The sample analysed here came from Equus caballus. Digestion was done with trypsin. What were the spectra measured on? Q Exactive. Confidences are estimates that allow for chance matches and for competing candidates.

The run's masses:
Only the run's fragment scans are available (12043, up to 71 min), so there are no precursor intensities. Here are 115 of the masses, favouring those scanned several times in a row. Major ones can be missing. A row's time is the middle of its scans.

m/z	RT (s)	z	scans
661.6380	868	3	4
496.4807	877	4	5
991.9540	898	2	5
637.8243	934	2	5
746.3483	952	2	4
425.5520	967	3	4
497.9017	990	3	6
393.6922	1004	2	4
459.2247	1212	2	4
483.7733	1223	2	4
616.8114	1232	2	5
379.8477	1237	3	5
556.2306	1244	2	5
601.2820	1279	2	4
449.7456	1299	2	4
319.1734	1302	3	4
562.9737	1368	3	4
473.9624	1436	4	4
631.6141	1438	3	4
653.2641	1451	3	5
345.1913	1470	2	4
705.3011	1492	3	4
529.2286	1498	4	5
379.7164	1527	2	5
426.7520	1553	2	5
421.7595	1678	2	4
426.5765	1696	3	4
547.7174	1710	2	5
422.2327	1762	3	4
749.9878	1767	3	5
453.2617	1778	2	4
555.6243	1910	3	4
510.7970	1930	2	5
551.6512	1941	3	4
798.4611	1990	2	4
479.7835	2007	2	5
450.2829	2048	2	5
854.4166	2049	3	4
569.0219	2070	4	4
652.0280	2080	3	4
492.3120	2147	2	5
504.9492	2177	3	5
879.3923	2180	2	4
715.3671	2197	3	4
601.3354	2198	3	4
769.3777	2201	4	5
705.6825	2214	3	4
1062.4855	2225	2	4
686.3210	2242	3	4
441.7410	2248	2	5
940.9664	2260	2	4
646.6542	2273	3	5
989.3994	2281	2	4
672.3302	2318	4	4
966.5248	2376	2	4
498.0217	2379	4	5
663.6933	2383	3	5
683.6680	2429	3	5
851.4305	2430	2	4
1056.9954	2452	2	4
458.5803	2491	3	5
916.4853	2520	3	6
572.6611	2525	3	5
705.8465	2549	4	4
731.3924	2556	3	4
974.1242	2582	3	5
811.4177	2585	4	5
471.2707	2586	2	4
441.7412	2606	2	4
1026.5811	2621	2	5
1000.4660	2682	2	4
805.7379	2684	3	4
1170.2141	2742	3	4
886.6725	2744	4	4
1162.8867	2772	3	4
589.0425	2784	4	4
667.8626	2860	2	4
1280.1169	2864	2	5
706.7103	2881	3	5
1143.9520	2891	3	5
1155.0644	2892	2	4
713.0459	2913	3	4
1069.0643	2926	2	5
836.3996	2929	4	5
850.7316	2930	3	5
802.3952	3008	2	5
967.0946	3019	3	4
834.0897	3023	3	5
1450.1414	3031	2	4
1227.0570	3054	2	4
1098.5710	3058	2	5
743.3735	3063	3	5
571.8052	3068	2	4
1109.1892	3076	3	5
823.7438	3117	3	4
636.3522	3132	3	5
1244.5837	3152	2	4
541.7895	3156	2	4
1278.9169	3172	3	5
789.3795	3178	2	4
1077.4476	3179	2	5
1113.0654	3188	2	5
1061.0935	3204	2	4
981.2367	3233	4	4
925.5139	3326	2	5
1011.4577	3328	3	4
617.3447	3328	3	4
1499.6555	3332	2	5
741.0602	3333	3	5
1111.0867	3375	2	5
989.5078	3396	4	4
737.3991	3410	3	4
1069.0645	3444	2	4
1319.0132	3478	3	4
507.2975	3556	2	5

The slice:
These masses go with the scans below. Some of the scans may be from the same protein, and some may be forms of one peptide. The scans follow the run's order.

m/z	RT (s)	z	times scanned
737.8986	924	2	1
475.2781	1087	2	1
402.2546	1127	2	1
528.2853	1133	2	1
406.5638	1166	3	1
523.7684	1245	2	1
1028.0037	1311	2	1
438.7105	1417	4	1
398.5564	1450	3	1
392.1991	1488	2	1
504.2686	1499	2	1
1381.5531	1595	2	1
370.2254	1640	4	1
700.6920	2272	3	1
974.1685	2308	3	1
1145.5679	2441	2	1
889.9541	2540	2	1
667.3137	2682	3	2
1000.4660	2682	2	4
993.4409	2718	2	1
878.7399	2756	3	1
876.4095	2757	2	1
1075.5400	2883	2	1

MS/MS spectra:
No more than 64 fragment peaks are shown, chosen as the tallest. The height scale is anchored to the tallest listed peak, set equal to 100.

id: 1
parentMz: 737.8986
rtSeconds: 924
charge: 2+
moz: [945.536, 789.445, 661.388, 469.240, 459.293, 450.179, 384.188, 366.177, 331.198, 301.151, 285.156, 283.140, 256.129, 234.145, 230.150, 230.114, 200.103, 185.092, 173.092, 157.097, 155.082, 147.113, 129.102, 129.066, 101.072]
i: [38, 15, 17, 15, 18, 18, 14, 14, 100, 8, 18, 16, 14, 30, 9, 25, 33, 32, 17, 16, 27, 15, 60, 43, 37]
First choice: GAATTQGVQTTKPSK
ID confidence: 99%
From: Immmunoglobulin lambda light chain variable region (IGL, A0A0A1E981)
Fragment ions: 101.072 a2 | 129.066 b2 | 129.102 y1-H2O | 147.113 y1 | 155.082 internal AT-H2O | 157.097 internal GV | 173.092 internal AT | 185.092 internal PS | 200.103 b3 | 230.114 internal TQ | 230.150 internal TK | 234.145 y2 | 283.140 b4-H2O | 285.156 internal QGV | 301.151 b4 | 331.198 y3 | 384.188 b5-H2O | 459.293 y4 | 661.388 y6 | 789.445 y7 | 945.536 y9

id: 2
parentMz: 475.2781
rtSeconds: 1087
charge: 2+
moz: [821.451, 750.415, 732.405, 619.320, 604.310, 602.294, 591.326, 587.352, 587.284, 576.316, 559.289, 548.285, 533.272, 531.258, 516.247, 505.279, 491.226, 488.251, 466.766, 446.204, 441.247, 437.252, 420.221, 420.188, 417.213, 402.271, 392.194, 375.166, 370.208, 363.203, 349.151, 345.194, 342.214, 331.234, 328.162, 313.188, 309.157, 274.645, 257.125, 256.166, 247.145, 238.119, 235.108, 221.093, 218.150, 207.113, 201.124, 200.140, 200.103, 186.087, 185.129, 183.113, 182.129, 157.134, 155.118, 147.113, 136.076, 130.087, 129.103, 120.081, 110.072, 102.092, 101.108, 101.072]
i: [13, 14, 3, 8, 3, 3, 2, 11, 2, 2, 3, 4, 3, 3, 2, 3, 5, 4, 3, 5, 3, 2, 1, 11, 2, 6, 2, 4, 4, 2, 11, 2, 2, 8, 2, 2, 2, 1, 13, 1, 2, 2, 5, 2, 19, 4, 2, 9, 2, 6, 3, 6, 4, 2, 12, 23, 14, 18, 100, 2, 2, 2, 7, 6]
First choice: KAYGQALAK
ID confidence: 99%
From: Transketolase (TKT, A0A9L0SW60)
Fragment ions: 101.072 immonium Q | 101.108 a1 | 129.103 y1-H2O | 130.087 y1-NH3 | 136.076 immonium Y | 147.113 y1 | 157.134 internal AL-CO | 182.129 b2-H2O | 183.113 b2-NH3 | 185.129 internal AL | 186.087 internal GQ | 200.103 internal QA | 200.140 b2 | 201.124 y2-NH3 | 207.113 internal AY-CO | 218.150 y2 | 221.093 internal YG | 235.108 internal AY | 256.166 internal ALA | 257.125 internal GQA | 274.645 b5^2 | 313.188 internal QAL | 331.234 y3 | 345.194 b3-H2O | 349.151 internal YGQ | 363.203 b3 | 370.208 internal GQAL | 402.271 y4 | 420.188 internal AYGQ | 420.221 b4 | 466.766 precursor-NH3^2 | 531.258 b5-NH3 | 548.285 b5 | 587.352 y6 | 591.326 a6 | 602.294 b6-NH3 | 619.320 b6 | 732.405 b7 | 750.415 y7 | 821.451 y8

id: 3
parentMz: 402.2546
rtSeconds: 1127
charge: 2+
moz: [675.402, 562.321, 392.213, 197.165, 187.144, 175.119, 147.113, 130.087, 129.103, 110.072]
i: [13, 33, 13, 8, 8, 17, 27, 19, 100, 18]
First choice: KLGLSGTK
ID confidence: 99%
From: Xanthine dehydrogenase/oxidase (LOC100054601, A0A3Q2H3V8)
Fragment ions: 129.103 y1-H2O | 130.087 y1-NH3 | 147.113 y1 | 392.213 y4 | 562.321 y6 | 675.402 y7

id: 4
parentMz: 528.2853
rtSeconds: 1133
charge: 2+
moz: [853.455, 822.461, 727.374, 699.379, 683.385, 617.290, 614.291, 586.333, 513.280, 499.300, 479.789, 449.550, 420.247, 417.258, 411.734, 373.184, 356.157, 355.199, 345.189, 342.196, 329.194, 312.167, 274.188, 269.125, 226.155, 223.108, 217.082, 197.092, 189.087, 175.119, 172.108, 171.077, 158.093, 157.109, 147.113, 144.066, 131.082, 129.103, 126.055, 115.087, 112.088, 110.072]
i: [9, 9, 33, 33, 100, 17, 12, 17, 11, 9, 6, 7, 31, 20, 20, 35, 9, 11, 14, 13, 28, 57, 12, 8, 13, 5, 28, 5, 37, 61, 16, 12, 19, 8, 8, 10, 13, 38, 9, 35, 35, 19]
First choice: SERPSGIPGR
ID confidence: 99%
From: Ig-like domain-containing protein (A0A3Q2I2H1)
Fragment ions: 112.088 immonium R-NH3 | 157.109 y1-H2O | 158.093 y1-NH3 | 175.119 y1 | 189.087 a2 | 217.082 b2 | 312.167 y3-NH3 | 329.194 y3 | 342.196 y7^2 | 345.189 a3 | 355.199 internal PSGI | 356.157 b3-NH3 | 373.184 b3 | 411.734 y8-NH3^2 | 420.247 y8^2 | 499.300 y5 | 586.333 y6 | 614.291 b6 | 683.385 y7 | 699.379 a7 | 727.374 b7 | 822.461 y8-NH3

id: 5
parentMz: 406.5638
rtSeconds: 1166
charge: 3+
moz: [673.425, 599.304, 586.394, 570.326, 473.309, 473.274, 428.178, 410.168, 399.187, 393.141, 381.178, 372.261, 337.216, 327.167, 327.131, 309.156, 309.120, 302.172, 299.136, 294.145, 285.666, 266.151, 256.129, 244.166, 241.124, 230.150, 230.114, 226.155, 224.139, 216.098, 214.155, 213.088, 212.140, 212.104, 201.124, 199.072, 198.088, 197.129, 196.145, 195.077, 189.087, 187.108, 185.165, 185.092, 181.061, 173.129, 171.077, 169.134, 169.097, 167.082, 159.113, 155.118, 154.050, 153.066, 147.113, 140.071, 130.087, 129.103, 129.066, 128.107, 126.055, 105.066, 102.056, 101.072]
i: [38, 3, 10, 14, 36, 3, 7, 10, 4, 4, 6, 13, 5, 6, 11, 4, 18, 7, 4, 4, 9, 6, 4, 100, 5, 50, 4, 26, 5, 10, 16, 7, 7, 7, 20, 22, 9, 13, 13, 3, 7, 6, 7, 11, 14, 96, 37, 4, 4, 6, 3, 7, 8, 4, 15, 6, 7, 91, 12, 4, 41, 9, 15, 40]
First choice: ESQTVSITKPK
ID confidence: 99%
From: Ig-like domain-containing protein (A0A9L0SDG9)
Fragment ions: 101.072 immonium Q | 102.056 a1 | 129.103 y1-H2O | 130.087 y1-NH3 | 147.113 y1 | 189.087 a2 | 199.072 b2-H2O | 226.155 y2-H2O | 244.166 y2 | 302.172 internal SIT | 327.131 b3-H2O | 337.216 y6^2 | 372.261 y3 | 428.178 b4-H2O | 473.309 y4 | 586.394 y5 | 673.425 y6

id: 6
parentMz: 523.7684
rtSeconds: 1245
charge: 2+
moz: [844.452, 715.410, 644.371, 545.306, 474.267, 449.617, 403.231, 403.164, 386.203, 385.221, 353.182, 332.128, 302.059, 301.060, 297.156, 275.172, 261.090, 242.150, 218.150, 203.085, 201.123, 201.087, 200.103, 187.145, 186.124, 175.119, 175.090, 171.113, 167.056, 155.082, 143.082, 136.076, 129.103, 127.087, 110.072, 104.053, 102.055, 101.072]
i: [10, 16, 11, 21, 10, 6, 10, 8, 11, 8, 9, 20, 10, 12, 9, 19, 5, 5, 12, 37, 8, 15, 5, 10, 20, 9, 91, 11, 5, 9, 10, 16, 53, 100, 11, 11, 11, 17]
First choice: AMEAVAAQGKA
ID confidence: 99%
From: Phosphoglycerate mutase (PGAM1, F7DQS6)
Fragment ions: 101.072 immonium Q | 102.055 immonium E | 104.053 immonium M | 143.082 internal AA | 171.113 internal AV | 175.090 a2 | 186.124 internal GK | 200.103 internal AQ | 201.087 internal EA | 201.123 y2-NH3 | 203.085 b2 | 218.150 y2 | 242.150 internal AVA | 261.090 internal ME | 275.172 y3 | 332.128 b3 | 385.221 y4-H2O | 386.203 y4-NH3 | 403.164 b4 | 403.231 y4 | 474.267 y5 | 545.306 y6 | 644.371 y7 | 715.410 y8 | 844.452 y9

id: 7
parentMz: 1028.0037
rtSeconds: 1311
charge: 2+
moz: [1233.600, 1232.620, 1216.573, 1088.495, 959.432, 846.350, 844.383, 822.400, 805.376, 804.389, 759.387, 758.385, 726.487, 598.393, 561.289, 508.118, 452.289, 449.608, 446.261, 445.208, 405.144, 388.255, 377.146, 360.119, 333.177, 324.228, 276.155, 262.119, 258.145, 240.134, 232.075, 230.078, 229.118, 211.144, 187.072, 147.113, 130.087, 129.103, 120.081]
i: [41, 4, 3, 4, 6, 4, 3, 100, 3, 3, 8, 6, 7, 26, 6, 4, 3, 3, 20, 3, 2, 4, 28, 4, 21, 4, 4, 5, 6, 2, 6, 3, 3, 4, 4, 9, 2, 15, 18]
First choice: KQEEMKDMIVETLNSMK via the M+1 peak
ID confidence: 55%
Could also be: other - 45%
From: Dual serine/threonine and tyrosine protein kinase (DSTYK, F7E143), if the peptide is right
Fragment ions: 129.103 y1-H2O | 130.087 y1-NH3 | 147.113 y1 | 240.134 b2-NH3 | 804.389 y7-H2O | 805.376 y7-NH3 | 822.400 y7 | 1232.620 b10

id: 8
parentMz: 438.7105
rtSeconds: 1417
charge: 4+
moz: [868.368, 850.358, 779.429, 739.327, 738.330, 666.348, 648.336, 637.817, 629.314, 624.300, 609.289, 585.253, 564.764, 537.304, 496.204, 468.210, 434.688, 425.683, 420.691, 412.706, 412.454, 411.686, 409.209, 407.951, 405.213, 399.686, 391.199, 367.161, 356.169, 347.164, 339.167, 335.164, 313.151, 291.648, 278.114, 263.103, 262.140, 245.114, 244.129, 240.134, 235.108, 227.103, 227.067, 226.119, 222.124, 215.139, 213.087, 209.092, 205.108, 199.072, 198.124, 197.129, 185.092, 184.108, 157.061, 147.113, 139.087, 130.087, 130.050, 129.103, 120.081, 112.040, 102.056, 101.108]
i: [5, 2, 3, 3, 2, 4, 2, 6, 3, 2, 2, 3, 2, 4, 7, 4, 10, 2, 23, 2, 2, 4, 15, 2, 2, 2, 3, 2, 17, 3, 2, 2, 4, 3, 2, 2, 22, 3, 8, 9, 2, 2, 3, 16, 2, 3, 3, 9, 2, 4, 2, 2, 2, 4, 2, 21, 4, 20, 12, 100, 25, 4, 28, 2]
First choice: KKEEDWQQMSAQDK via the M+1 peak
ID confidence: 25%
Could also be: other - 75%
From: Zinc finger protein 286A (ZNF286A, A0A9L0R0D2), if the peptide is right
Fragment ions: 101.108 a1 | 102.056 immonium E | 129.103 b2^2 | 130.087 y1-NH3 | 147.113 y1 | 244.129 y2-H2O | 245.114 y2-NH3 | 262.140 y2 | 399.686 b6-H2O^2 | 468.210 y8^2

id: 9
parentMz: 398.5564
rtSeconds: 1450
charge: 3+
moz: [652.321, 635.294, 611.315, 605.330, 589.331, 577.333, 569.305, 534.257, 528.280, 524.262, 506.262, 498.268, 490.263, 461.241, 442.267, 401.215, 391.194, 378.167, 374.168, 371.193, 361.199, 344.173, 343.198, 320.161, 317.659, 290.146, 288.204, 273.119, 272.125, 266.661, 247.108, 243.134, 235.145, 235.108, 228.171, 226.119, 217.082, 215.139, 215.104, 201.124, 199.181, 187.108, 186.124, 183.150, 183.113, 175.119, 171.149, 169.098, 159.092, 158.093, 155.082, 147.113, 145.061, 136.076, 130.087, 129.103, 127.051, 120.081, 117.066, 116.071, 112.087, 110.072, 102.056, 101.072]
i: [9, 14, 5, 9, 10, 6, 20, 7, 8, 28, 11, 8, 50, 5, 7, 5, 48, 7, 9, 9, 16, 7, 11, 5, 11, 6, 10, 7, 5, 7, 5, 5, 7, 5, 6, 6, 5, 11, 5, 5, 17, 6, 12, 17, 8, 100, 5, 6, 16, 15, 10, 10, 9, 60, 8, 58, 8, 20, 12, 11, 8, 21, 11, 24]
First choice: VKDVYVVTDR
ID confidence: 98%
From: Transmembrane glycoprotein NMB (GPNMB, A0A3Q2KSV4)
Fragment ions: 112.087 immonium R-NH3 | 136.076 immonium Y | 158.093 y1-NH3 | 175.119 y1 | 228.171 b2 | 273.119 y2-NH3 | 290.146 y2 | 343.198 b3 | 374.168 y3-NH3 | 378.167 internal DVY | 391.194 y3 | 442.267 b4 | 490.263 y4 | 506.262 internal KDVY | 577.333 a5 | 589.331 y5 | 605.330 b5

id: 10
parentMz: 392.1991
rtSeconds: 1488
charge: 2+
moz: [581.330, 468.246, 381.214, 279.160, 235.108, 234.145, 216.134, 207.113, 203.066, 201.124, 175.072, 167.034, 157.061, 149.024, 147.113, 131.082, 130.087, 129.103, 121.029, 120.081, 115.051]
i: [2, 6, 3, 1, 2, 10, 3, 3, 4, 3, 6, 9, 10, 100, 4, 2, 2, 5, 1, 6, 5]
First choice: SDLSFSK
ID confidence: 95%
From: Beta-2-microglobulin (B2M, P30441)
Fragment ions: 120.081 immonium F | 129.103 y1-H2O | 130.087 y1-NH3 | 147.113 y1 | 175.072 a2 | 203.066 b2 | 216.134 y2-H2O | 234.145 y2 | 381.214 y3 | 468.246 y4 | 581.330 y5

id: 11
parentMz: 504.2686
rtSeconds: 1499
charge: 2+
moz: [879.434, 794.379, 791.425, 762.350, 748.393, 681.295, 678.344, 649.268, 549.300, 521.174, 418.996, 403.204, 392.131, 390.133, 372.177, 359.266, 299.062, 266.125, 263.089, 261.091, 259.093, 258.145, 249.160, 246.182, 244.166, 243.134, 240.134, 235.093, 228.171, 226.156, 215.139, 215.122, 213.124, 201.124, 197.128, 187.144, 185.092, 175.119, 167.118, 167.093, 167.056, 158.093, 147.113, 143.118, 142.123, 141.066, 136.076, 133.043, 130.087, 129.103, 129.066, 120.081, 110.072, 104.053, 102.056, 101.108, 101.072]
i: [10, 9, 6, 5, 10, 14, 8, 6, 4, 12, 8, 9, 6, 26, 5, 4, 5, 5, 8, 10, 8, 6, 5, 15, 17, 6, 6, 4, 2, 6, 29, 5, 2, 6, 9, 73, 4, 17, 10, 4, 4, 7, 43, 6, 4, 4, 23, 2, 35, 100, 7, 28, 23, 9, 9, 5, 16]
First choice: KMMEEIVK
ID confidence: 99%
From: Fibrinogen gamma chain (FGG, F6W2Y1)
Fragment ions: 101.108 a1 | 102.056 immonium E | 104.053 immonium M | 129.103 y1-H2O | 130.087 y1-NH3 | 147.113 y1 | 228.171 y2-H2O | 246.182 y2 | 359.266 y3 | 649.268 b5 | 748.393 y6 | 762.350 b6 | 879.434 y7

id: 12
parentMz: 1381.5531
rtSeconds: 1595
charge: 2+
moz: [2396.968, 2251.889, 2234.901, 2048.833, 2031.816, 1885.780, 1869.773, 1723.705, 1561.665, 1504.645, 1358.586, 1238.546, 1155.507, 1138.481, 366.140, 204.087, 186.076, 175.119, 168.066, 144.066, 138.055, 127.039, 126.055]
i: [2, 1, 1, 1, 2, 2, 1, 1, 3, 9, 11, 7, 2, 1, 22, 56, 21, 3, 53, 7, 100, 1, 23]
First choice: none found

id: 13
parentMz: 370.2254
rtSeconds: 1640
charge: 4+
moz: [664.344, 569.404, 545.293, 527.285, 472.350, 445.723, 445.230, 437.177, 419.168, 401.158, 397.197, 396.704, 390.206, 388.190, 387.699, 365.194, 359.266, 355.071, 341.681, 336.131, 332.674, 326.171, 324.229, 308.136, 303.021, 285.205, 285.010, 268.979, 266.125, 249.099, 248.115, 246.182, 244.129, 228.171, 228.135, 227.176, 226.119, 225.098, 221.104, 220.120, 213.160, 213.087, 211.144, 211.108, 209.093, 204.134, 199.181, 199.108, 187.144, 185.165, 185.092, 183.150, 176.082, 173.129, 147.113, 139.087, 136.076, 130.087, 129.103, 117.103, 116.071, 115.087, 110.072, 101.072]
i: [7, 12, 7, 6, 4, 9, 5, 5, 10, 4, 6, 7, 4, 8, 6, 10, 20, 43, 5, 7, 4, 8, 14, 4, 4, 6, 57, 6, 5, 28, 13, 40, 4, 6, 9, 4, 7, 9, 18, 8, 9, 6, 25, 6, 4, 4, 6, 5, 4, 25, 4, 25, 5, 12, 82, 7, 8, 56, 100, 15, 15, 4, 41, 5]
First choice: VQHSTLKDPLIVK
ID confidence: 99%
From: Beta-2-microglobulin (B2M, P30441)
Fragment ions: 101.072 immonium Q | 110.072 immonium H | 129.103 y1-H2O | 130.087 y1-NH3 | 147.113 y1 | 211.108 b2-NH3 | 228.135 b2 | 228.171 y2-H2O | 246.182 y2 | 285.205 y5^2 | 324.229 internal PLI | 326.171 internal DPL | 359.266 y3 | 365.194 b3 | 472.350 y4 | 569.404 y5

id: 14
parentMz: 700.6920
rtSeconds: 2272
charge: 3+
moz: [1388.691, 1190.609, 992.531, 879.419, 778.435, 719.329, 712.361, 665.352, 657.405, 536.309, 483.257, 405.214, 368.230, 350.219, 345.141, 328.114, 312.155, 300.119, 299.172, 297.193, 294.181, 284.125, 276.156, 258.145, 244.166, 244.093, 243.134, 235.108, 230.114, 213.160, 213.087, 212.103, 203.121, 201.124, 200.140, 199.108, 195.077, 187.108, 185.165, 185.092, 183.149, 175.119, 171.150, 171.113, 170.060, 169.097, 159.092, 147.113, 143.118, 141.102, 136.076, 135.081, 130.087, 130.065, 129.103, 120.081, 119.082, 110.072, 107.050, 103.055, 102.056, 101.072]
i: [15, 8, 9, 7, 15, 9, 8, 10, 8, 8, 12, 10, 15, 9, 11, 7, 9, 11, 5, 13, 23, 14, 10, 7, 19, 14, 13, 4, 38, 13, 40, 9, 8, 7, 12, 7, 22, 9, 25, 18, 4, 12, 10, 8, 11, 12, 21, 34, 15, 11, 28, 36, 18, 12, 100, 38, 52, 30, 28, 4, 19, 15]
First choice: TQDPAKAPDSPDVLEIEFK
ID confidence: 99%
From: Argininosuccinate synthase (ASS1, A0A3Q2HRU5)
Fragment ions: 101.072 immonium Q | 102.056 immonium E | 120.081 immonium F | 129.103 y1-H2O | 130.087 y1-NH3 | 147.113 y1 | 212.103 b2-H2O | 213.087 b2-NH3 | 230.114 b2 | 284.125 internal DPA | 294.181 y2 | 297.193 internal PAK | 300.119 internal PDS | 312.155 internal PDV | 328.114 b3-NH3 | 345.141 b3 | 368.230 internal PAKA | 405.214 b8^2 | 536.309 y4 | 665.352 y5 | 712.361 b7 | 778.435 y6 | 992.531 y8 | 1388.691 y12

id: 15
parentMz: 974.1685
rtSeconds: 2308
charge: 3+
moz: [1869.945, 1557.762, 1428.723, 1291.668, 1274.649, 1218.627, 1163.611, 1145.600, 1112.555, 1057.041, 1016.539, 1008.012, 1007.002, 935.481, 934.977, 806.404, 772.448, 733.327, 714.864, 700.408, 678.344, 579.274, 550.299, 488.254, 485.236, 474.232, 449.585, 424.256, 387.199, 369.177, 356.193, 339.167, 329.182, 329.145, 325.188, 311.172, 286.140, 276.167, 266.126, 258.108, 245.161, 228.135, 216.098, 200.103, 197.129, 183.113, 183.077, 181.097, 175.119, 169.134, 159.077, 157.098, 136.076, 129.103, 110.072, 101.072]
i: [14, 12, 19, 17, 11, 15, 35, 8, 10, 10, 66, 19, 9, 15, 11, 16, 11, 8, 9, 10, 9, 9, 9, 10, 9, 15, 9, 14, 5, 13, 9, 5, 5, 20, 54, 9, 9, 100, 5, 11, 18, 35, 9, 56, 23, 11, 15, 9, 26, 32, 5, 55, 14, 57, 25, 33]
First choice: GVAQEPVQVGSPTIEHQFPLGAVTSDTR
ID confidence: 99%
From: Alpha-1-B glycoprotein (A1BG, F6VJR6)
Fragment ions: 101.072 immonium Q | 110.072 immonium H | 129.103 a2 | 157.098 b2 | 169.134 internal PV-CO | 175.119 y1 | 197.129 internal PV | 200.103 internal AQ | 228.135 b3 | 258.108 internal QE | 266.126 internal HQ | 276.167 y2 | 286.140 internal SPT | 325.188 internal PVQ | 329.145 internal AQE | 329.182 internal GAVT | 339.167 b4-NH3 | 356.193 b4 | 424.256 internal PVQV | 485.236 b5 | 579.274 y5 | 678.344 y6 | 714.864 y13^2 | 806.404 y8 | 934.977 y17^2 | 935.481 y17^2 isotope | 1007.002 y19^2 | 1016.539 y10 | 1145.600 y11-H2O | 1163.611 y11 | 1218.627 y23^2 | 1274.649 y12-NH3 | 1291.668 y12 | 1428.723 y13 | 1557.762 y14

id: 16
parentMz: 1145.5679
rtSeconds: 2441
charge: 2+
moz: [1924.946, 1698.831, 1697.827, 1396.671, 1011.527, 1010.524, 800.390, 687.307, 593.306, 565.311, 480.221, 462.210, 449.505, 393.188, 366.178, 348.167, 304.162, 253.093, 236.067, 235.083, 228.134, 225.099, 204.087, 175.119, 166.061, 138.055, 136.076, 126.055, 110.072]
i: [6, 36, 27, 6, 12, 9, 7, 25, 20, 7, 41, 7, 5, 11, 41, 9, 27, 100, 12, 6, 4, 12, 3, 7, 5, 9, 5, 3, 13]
First choice: DHINLPGFSGQNPLIGPNDER
ID confidence: 99%
From: Purine nucleoside phosphorylase (LOC100072592, F7AZD1)
Fragment ions: 110.072 immonium H | 175.119 y1 | 225.099 a2 | 228.134 internal IN | 235.083 b2-H2O | 253.093 b2 | 304.162 y2 | 348.167 b3-H2O | 366.178 b3 | 462.210 b4-H2O | 480.221 b4 | 565.311 a5 | 593.306 b5 | 687.307 y6 | 800.390 y7 | 1010.524 y9 | 1011.527 y9 isotope | 1396.671 y13 | 1697.827 y16 | 1698.831 y16 isotope | 1924.946 y18

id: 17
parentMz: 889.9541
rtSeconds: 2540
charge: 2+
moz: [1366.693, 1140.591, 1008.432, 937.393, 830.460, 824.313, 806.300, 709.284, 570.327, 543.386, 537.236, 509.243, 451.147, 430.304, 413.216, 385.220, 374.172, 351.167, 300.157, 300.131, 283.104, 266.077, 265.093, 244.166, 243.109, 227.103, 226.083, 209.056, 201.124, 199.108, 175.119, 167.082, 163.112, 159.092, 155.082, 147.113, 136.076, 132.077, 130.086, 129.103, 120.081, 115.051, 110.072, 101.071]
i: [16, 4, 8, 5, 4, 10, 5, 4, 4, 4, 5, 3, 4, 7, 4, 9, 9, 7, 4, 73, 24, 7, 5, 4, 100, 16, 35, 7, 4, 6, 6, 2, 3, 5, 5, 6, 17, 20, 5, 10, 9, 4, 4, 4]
First choice: NQGIPEFYGDDIALVK
ID confidence: 99%
From: Complement C2 (C2, A0A3Q2IDE0)
Fragment ions: 101.071 immonium Q | 120.081 immonium F | 129.103 y1-H2O | 130.086 y1-NH3 | 136.076 immonium Y | 147.113 y1 | 199.108 internal PE-CO | 226.083 b2-NH3 | 227.103 internal PE | 243.109 b2 | 283.104 b3-NH3 | 300.131 b3 | 300.157 internal DIA | 374.172 internal PEF | 385.220 a4 | 413.216 b4 | 430.304 y4 | 451.147 internal YGDD | 537.236 internal PEFY | 543.386 y5 | 709.284 internal PEFYGD | 830.460 y8 | 1140.591 y10 | 1366.693 y12

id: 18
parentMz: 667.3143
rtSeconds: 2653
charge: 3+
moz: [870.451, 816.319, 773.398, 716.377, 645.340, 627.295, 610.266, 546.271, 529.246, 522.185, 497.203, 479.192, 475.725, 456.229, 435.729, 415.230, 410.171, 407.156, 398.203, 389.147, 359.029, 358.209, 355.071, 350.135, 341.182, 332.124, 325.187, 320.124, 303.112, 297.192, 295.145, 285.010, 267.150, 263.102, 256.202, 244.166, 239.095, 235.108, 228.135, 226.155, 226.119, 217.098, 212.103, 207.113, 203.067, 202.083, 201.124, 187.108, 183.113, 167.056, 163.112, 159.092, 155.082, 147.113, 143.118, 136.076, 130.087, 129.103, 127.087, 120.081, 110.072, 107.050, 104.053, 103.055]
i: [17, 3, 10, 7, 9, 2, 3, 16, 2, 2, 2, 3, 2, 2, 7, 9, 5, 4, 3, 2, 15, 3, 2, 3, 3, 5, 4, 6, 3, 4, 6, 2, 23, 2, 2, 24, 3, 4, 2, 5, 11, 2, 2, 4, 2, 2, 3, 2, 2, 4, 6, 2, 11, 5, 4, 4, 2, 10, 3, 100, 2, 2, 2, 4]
First choice: FFDSFGDLSNPGAVMGNPK
ID confidence: 99%
From: Hemoglobin subunit beta (HBB, P02062) (or a close relative)
Fragment ions: 104.053 immonium M | 120.081 immonium F | 127.087 internal PG-CO | 129.103 y1-H2O | 130.087 y1-NH3 | 147.113 y1 | 155.082 internal PG | 183.113 internal LS-H2O | 201.124 internal LS | 202.083 internal SN | 203.067 internal DS | 207.113 internal SF-CO | 212.103 internal NP | 217.098 internal SF-H2O | 226.119 internal PGA | 226.155 y2-H2O | 228.135 internal GAV | 235.108 internal SF | 244.166 y2 | 263.102 internal FD | 267.150 a2 | 295.145 b2 | 303.112 internal MGN | 320.124 internal FGD | 325.187 internal PGAV | 332.124 internal FDS-H2O | 341.182 y3-NH3 | 350.135 internal FDS | 358.209 y3 | 398.203 y4-NH3 | 407.156 internal DSFG | 410.171 b3 | 415.230 y4 | 435.729 y9^2 | 456.229 internal PGAVM | 479.192 b4-H2O | 497.203 b4 | 529.246 y5-NH3 | 546.271 y5 | 645.340 y6 | 716.377 y7 | 773.398 y8 | 816.319 b7 | 870.451 y9

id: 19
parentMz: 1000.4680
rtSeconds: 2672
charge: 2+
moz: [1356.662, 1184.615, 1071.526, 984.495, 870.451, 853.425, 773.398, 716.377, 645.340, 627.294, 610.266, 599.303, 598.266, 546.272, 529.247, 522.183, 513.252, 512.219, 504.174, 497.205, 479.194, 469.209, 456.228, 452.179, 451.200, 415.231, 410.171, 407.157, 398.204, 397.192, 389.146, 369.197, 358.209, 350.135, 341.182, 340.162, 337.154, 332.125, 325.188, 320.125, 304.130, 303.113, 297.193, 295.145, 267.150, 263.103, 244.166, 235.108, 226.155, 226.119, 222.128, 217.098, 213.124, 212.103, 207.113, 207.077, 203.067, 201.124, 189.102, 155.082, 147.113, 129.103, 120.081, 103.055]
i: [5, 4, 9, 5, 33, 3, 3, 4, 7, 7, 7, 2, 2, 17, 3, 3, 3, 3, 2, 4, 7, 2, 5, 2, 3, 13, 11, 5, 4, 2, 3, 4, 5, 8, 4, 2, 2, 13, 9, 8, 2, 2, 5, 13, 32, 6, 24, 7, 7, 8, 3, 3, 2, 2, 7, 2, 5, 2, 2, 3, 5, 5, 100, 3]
The same neutral mass as scan 18, at another charge and at about the same time. Shared peaks include that scan's y2, y3, y4, y5, y6, y7, y8 and y9.
First choice: FFDSFGDLSNPGAVMGNPK
ID confidence: 99%
From: Hemoglobin subunit beta (HBB, P02062) (or a close relative)
Fragment ions: 120.081 immonium F | 129.103 y1-H2O | 147.113 y1 | 155.082 internal PG | 201.124 internal LS | 203.067 internal DS | 207.113 internal SF-CO | 212.103 internal NP | 217.098 internal SF-H2O | 226.119 internal PGA | 226.155 y2-H2O | 235.108 internal SF | 244.166 y2 | 263.103 internal FD | 267.150 a2 | 295.145 b2 | 303.113 internal MGN | 320.125 internal FGD | 325.188 internal PGAV | 332.125 internal FDS-H2O | 340.162 internal NPGA | 341.182 y3-NH3 | 350.135 internal FDS | 358.209 y3 | 398.204 y4-NH3 | 407.157 internal DSFG | 410.171 b3 | 415.231 y4 | 456.228 internal PGAVM | 469.209 a4 | 479.194 b4-H2O | 497.205 b4 | 513.252 internal PGAVMG | 529.247 y5-NH3 | 546.272 y5 | 645.340 y6 | 716.377 y7 | 773.398 y8 | 853.425 y9-NH3 | 870.451 y9 | 984.495 y10 | 1071.526 y11 | 1184.615 y12 | 1356.662 y14

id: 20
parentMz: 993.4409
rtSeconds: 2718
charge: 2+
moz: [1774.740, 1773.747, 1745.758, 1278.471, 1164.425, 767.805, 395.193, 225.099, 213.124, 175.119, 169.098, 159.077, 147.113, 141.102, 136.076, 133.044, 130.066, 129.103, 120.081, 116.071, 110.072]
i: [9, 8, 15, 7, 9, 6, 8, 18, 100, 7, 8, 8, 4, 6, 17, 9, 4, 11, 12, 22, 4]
First choice: SAEC[+57.0215]PGPAQEDNPWVLPP + a sodium ion in place of a proton (+21.982 Da) (site open)
ID confidence: 40%
Could also be: other - 60%
From: Fetuin B (FETUB, F6RRV1), if the peptide is right
Fragment ions: 116.071 y1 | 133.044 immonium C(cam) | 141.102 internal PA-CO | 159.077 b2 | 169.098 internal PA | 213.124 y2 | 1164.425 b11 | 1278.471 b12 | 1745.758 a16 | 1773.747 b16 | 1774.740 b16 isotope

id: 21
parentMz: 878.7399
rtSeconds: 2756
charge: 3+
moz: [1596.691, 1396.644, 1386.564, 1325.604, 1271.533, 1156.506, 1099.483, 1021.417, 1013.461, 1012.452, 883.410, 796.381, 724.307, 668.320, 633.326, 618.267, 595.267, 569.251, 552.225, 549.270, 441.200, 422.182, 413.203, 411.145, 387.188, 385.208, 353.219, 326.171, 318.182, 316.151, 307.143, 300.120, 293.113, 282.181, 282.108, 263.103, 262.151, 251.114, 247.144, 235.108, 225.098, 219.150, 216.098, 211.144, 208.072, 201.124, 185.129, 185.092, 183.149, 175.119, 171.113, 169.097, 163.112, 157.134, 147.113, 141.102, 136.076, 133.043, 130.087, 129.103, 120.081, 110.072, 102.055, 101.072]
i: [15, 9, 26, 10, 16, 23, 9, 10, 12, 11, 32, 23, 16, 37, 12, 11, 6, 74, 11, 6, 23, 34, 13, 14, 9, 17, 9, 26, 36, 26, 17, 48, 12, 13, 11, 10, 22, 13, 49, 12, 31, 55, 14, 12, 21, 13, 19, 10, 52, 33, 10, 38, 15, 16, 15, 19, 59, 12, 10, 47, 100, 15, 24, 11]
First choice: FVAISDLYEPIDDGSESQVFC[+57.0215]SR
ID confidence: 99%
From: a variant or close relative of Rab GDP dissociation inhibitor (GDI2, A0A9L0TG45)
Fragment ions: 101.072 immonium Q | 102.055 immonium E | 120.081 immonium F | 133.043 immonium C(cam) | 136.076 immonium Y | 157.134 internal AI-CO | 171.113 internal VA | 175.119 y1 | 183.149 internal PI-CO | 185.129 internal AI | 201.124 internal IS | 211.144 internal PI | 216.098 internal SQ | 219.150 a2 | 247.144 b2 | 262.151 y2 | 293.113 internal YE | 316.151 internal ISD | 318.182 b3 | 326.171 internal PID | 387.188 internal AISD | 422.182 y3 | 441.200 internal PIDD | 552.225 y4-NH3 | 569.251 y4 | 633.326 b6 | 668.320 y5 | 796.381 y6 | 883.410 y7 | 1012.452 y8 | 1013.461 y8 isotope | 1099.483 y9 | 1156.506 y10 | 1271.533 y11 | 1386.564 y12 | 1596.691 y14

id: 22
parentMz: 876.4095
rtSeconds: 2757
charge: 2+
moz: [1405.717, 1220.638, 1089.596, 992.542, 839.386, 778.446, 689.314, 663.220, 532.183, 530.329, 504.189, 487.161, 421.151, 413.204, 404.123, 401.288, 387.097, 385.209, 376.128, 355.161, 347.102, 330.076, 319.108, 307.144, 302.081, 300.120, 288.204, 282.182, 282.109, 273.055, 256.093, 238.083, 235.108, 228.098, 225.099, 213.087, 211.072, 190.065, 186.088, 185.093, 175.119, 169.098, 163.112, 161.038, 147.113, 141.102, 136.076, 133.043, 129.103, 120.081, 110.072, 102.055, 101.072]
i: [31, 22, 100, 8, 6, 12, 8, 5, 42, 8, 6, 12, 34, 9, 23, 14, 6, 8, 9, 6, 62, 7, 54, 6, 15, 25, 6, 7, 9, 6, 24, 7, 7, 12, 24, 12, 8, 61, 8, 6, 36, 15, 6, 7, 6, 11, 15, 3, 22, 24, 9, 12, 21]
First choice: C[+57.0215]E[+57.0215]GQMPDVTFELLR
ID confidence: 55%
Could also be: [+57.0215]-C[+57.0215]EGQMPDVTFELLR - 35%
Positional isomers that this scan does not fully resolve.
From: Alpha-1-B glycoprotein (A1BG, F6VJR6)
Fragment ions (top candidate): 101.072 immonium Q | 102.055 immonium E | 120.081 immonium F | 133.043 a1 | 175.119 y1 | 185.093 internal PD-CO | 186.088 internal GQ | 213.087 internal PD | 288.204 y2 | 319.108 a2 | 347.102 b2 | 376.128 a3 | 401.288 y3 | 404.123 b3 | 413.204 internal PDVT | 504.189 a4 | 530.329 y4 | 532.183 b4 | 663.220 b5 | 689.314 internal PDVTFE | 778.446 y6 | 992.542 y8 | 1089.596 y9 | 1220.638 y10 | 1405.717 y12

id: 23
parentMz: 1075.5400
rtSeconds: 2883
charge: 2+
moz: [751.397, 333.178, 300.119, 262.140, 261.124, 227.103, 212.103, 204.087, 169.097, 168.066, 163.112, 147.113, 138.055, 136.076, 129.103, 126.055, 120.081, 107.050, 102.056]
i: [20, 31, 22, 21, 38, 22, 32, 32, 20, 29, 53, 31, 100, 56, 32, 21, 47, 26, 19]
First choice: YPNPEEGEGVLTLSFALADK
ID confidence: 90%
From: Phosphoglucomutase 2 (PGM2, A0A3Q2GWI8)
Fragment ions: 102.056 immonium E | 120.081 immonium F | 129.103 y1-H2O | 136.076 immonium Y | 147.113 y1 | 261.124 b2 | 262.140 y2 | 333.178 y3 | 751.397 y7

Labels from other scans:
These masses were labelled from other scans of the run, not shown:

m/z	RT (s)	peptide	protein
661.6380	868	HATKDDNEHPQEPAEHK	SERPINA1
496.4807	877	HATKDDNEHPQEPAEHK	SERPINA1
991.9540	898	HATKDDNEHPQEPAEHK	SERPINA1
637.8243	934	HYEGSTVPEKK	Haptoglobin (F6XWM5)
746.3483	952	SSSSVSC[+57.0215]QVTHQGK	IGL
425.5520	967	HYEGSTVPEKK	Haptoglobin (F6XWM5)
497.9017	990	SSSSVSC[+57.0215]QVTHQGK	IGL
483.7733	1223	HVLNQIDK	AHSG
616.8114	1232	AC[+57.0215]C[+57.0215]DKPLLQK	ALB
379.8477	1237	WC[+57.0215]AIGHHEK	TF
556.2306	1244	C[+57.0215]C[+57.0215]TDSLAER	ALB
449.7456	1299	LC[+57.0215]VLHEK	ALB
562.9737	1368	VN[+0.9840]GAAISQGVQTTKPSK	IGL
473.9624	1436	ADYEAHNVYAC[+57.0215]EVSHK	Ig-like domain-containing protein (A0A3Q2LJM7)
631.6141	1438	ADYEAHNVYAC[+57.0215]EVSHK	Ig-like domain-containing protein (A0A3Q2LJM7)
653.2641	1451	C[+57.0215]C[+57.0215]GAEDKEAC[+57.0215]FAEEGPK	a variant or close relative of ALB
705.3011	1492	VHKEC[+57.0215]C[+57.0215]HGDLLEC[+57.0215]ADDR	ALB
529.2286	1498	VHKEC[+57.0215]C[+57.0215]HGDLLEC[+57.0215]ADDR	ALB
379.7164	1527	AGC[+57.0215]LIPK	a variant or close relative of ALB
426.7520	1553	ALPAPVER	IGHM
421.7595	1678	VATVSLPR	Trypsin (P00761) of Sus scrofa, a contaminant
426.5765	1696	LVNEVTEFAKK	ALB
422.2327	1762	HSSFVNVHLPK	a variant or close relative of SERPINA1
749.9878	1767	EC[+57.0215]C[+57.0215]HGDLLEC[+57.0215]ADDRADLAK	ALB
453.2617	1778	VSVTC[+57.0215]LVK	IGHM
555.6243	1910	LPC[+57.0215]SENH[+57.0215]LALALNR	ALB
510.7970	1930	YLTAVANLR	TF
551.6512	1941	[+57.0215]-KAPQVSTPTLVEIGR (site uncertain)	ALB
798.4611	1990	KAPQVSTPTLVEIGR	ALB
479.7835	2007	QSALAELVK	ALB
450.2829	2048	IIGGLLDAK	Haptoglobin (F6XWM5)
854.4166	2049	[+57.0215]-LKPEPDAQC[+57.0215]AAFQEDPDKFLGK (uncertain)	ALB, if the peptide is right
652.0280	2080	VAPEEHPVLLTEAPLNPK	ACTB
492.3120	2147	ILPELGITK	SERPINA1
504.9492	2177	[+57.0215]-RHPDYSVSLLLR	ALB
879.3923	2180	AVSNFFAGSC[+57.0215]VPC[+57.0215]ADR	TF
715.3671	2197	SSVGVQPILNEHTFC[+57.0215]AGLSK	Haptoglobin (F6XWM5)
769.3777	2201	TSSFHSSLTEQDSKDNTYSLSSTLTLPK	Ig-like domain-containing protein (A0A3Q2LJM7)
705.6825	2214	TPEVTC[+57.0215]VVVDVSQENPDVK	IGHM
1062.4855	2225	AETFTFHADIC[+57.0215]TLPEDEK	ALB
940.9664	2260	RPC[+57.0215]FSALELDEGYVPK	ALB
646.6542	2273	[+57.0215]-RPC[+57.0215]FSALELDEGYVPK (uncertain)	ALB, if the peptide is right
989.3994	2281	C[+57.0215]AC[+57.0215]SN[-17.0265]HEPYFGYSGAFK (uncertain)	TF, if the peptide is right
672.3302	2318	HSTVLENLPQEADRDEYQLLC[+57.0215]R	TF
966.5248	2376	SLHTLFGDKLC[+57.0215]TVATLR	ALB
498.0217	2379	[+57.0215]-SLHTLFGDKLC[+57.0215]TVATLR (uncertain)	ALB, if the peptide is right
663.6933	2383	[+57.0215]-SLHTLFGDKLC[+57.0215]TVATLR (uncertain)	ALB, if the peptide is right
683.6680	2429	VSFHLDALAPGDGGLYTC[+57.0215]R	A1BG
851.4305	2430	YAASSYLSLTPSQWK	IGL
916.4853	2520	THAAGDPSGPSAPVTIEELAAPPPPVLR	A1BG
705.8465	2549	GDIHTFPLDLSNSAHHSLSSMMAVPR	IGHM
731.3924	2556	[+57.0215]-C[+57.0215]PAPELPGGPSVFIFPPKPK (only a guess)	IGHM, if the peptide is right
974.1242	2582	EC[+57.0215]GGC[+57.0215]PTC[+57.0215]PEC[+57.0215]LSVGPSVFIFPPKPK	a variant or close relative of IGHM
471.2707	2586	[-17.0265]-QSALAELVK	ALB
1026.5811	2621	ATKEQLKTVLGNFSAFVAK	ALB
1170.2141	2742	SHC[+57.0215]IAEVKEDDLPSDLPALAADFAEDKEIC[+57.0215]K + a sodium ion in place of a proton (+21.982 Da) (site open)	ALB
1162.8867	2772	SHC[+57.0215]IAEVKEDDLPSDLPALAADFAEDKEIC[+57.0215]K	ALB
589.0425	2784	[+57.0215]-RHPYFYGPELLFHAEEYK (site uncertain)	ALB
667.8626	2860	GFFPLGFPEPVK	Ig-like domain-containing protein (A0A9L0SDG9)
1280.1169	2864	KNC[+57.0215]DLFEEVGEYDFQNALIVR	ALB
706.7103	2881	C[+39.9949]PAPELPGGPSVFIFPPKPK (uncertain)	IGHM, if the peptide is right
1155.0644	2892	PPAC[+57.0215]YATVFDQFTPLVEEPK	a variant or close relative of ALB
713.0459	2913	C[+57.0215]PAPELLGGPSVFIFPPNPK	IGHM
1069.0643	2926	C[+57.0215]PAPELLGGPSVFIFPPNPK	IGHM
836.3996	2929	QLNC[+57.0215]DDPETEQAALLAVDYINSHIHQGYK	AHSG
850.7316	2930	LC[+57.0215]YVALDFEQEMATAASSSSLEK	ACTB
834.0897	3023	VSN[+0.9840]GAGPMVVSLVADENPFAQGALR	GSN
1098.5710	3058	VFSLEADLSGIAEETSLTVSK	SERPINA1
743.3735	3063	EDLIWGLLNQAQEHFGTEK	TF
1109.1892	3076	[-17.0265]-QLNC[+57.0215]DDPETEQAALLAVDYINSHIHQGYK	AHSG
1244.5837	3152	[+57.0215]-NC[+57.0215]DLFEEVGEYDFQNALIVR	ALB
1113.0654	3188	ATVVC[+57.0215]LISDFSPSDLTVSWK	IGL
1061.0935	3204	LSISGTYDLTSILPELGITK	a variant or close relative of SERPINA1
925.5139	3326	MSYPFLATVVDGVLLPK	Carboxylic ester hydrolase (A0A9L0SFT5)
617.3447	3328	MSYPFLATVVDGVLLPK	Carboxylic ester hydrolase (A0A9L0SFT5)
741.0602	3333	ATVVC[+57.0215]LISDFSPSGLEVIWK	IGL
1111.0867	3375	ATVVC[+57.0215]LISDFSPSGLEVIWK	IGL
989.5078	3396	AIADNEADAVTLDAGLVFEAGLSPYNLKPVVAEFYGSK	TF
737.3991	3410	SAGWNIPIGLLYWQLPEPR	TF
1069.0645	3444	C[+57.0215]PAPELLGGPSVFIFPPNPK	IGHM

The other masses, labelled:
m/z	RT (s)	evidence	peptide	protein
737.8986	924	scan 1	GAATTQGVQTTKPSK	IGL
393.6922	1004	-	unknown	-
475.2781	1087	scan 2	KAYGQALAK	TKT
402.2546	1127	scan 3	KLGLSGTK	Xanthine dehydrogenase/oxidase (A0A3Q2H3V8)
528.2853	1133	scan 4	SERPSGIPGR	Ig-like domain-containing protein (A0A3Q2I2H1)
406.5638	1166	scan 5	ESQTVSITKPK	Ig-like domain-containing protein (A0A9L0SDG9)
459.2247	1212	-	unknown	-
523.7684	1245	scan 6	AMEAVAAQGKA	PGAM1
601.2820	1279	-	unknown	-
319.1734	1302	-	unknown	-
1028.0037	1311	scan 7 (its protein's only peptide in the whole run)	KQEEMKDMIVETLNSMK via the M+1 peak (uncertain)	DSTYK, if the peptide is right (rests on one peptide)
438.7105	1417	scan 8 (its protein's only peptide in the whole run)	KKEEDWQQMSAQDK via the M+1 peak (only a guess)	ZNF286A, if the peptide is right (rests on one peptide)
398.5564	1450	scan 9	VKDVYVVTDR	GPNMB
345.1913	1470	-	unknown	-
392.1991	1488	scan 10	SDLSFSK	B2M
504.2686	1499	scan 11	KMMEEIVK	FGG
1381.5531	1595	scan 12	unknown	-
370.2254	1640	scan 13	VQHSTLKDPLIVK	B2M
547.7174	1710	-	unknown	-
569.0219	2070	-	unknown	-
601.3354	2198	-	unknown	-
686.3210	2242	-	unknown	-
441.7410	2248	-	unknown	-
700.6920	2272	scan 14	TQDPAKAPDSPDVLEIEFK	ASS1
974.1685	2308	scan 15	GVAQEPVQVGSPTIEHQFPLGAVTSDTR	A1BG
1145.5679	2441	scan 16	DHINLPGFSGQNPLIGPNDER	Purine nucleoside phosphorylase (F7AZD1)
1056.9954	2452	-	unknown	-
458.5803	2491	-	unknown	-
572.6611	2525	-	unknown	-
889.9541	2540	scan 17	NQGIPEFYGDDIALVK	Complement C2 (A0A3Q2IDE0)
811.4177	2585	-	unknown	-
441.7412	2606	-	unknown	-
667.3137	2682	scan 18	FFDSFGDLSNPGAVMGNPK	HBB (or a close relative)
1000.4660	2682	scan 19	FFDSFGDLSNPGAVMGNPK	HBB (or a close relative)
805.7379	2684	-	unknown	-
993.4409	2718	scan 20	SAEC[+57.0215]PGPAQEDNPWVLPP with a sodium ion in place of a proton (+21.982 Da) (unlocalised) (only a guess)	FETUB, if the peptide is right
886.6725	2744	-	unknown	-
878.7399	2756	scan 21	FVAISDLYEPIDDGSESQVFC[+57.0215]SR	a variant or close relative of GDI2
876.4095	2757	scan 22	C[+57.0215]E[+57.0215]GQMPDVTFELLR (site uncertain)	A1BG
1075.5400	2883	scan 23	YPNPEEGEGVLTLSFALADK	PGM2
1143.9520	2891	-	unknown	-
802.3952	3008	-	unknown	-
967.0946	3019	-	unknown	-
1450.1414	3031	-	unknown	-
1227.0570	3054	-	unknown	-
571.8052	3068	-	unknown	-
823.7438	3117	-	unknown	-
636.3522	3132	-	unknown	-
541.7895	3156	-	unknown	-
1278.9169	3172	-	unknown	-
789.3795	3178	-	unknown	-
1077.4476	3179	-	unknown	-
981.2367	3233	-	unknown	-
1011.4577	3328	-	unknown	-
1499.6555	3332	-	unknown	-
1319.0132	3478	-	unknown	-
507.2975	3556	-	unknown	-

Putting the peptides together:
- Scans 10 and 13: 2 peptides of Beta-2-microglobulin (B2M, P30441). These scans cover residues 71-77 and 101-113 of its 118 residues.
- Scans 15 and 22: 2 peptides of Alpha-1-B glycoprotein (A1BG, F6VJR6). These scans cover residues 64-91 and 433-446 of its 506 residues.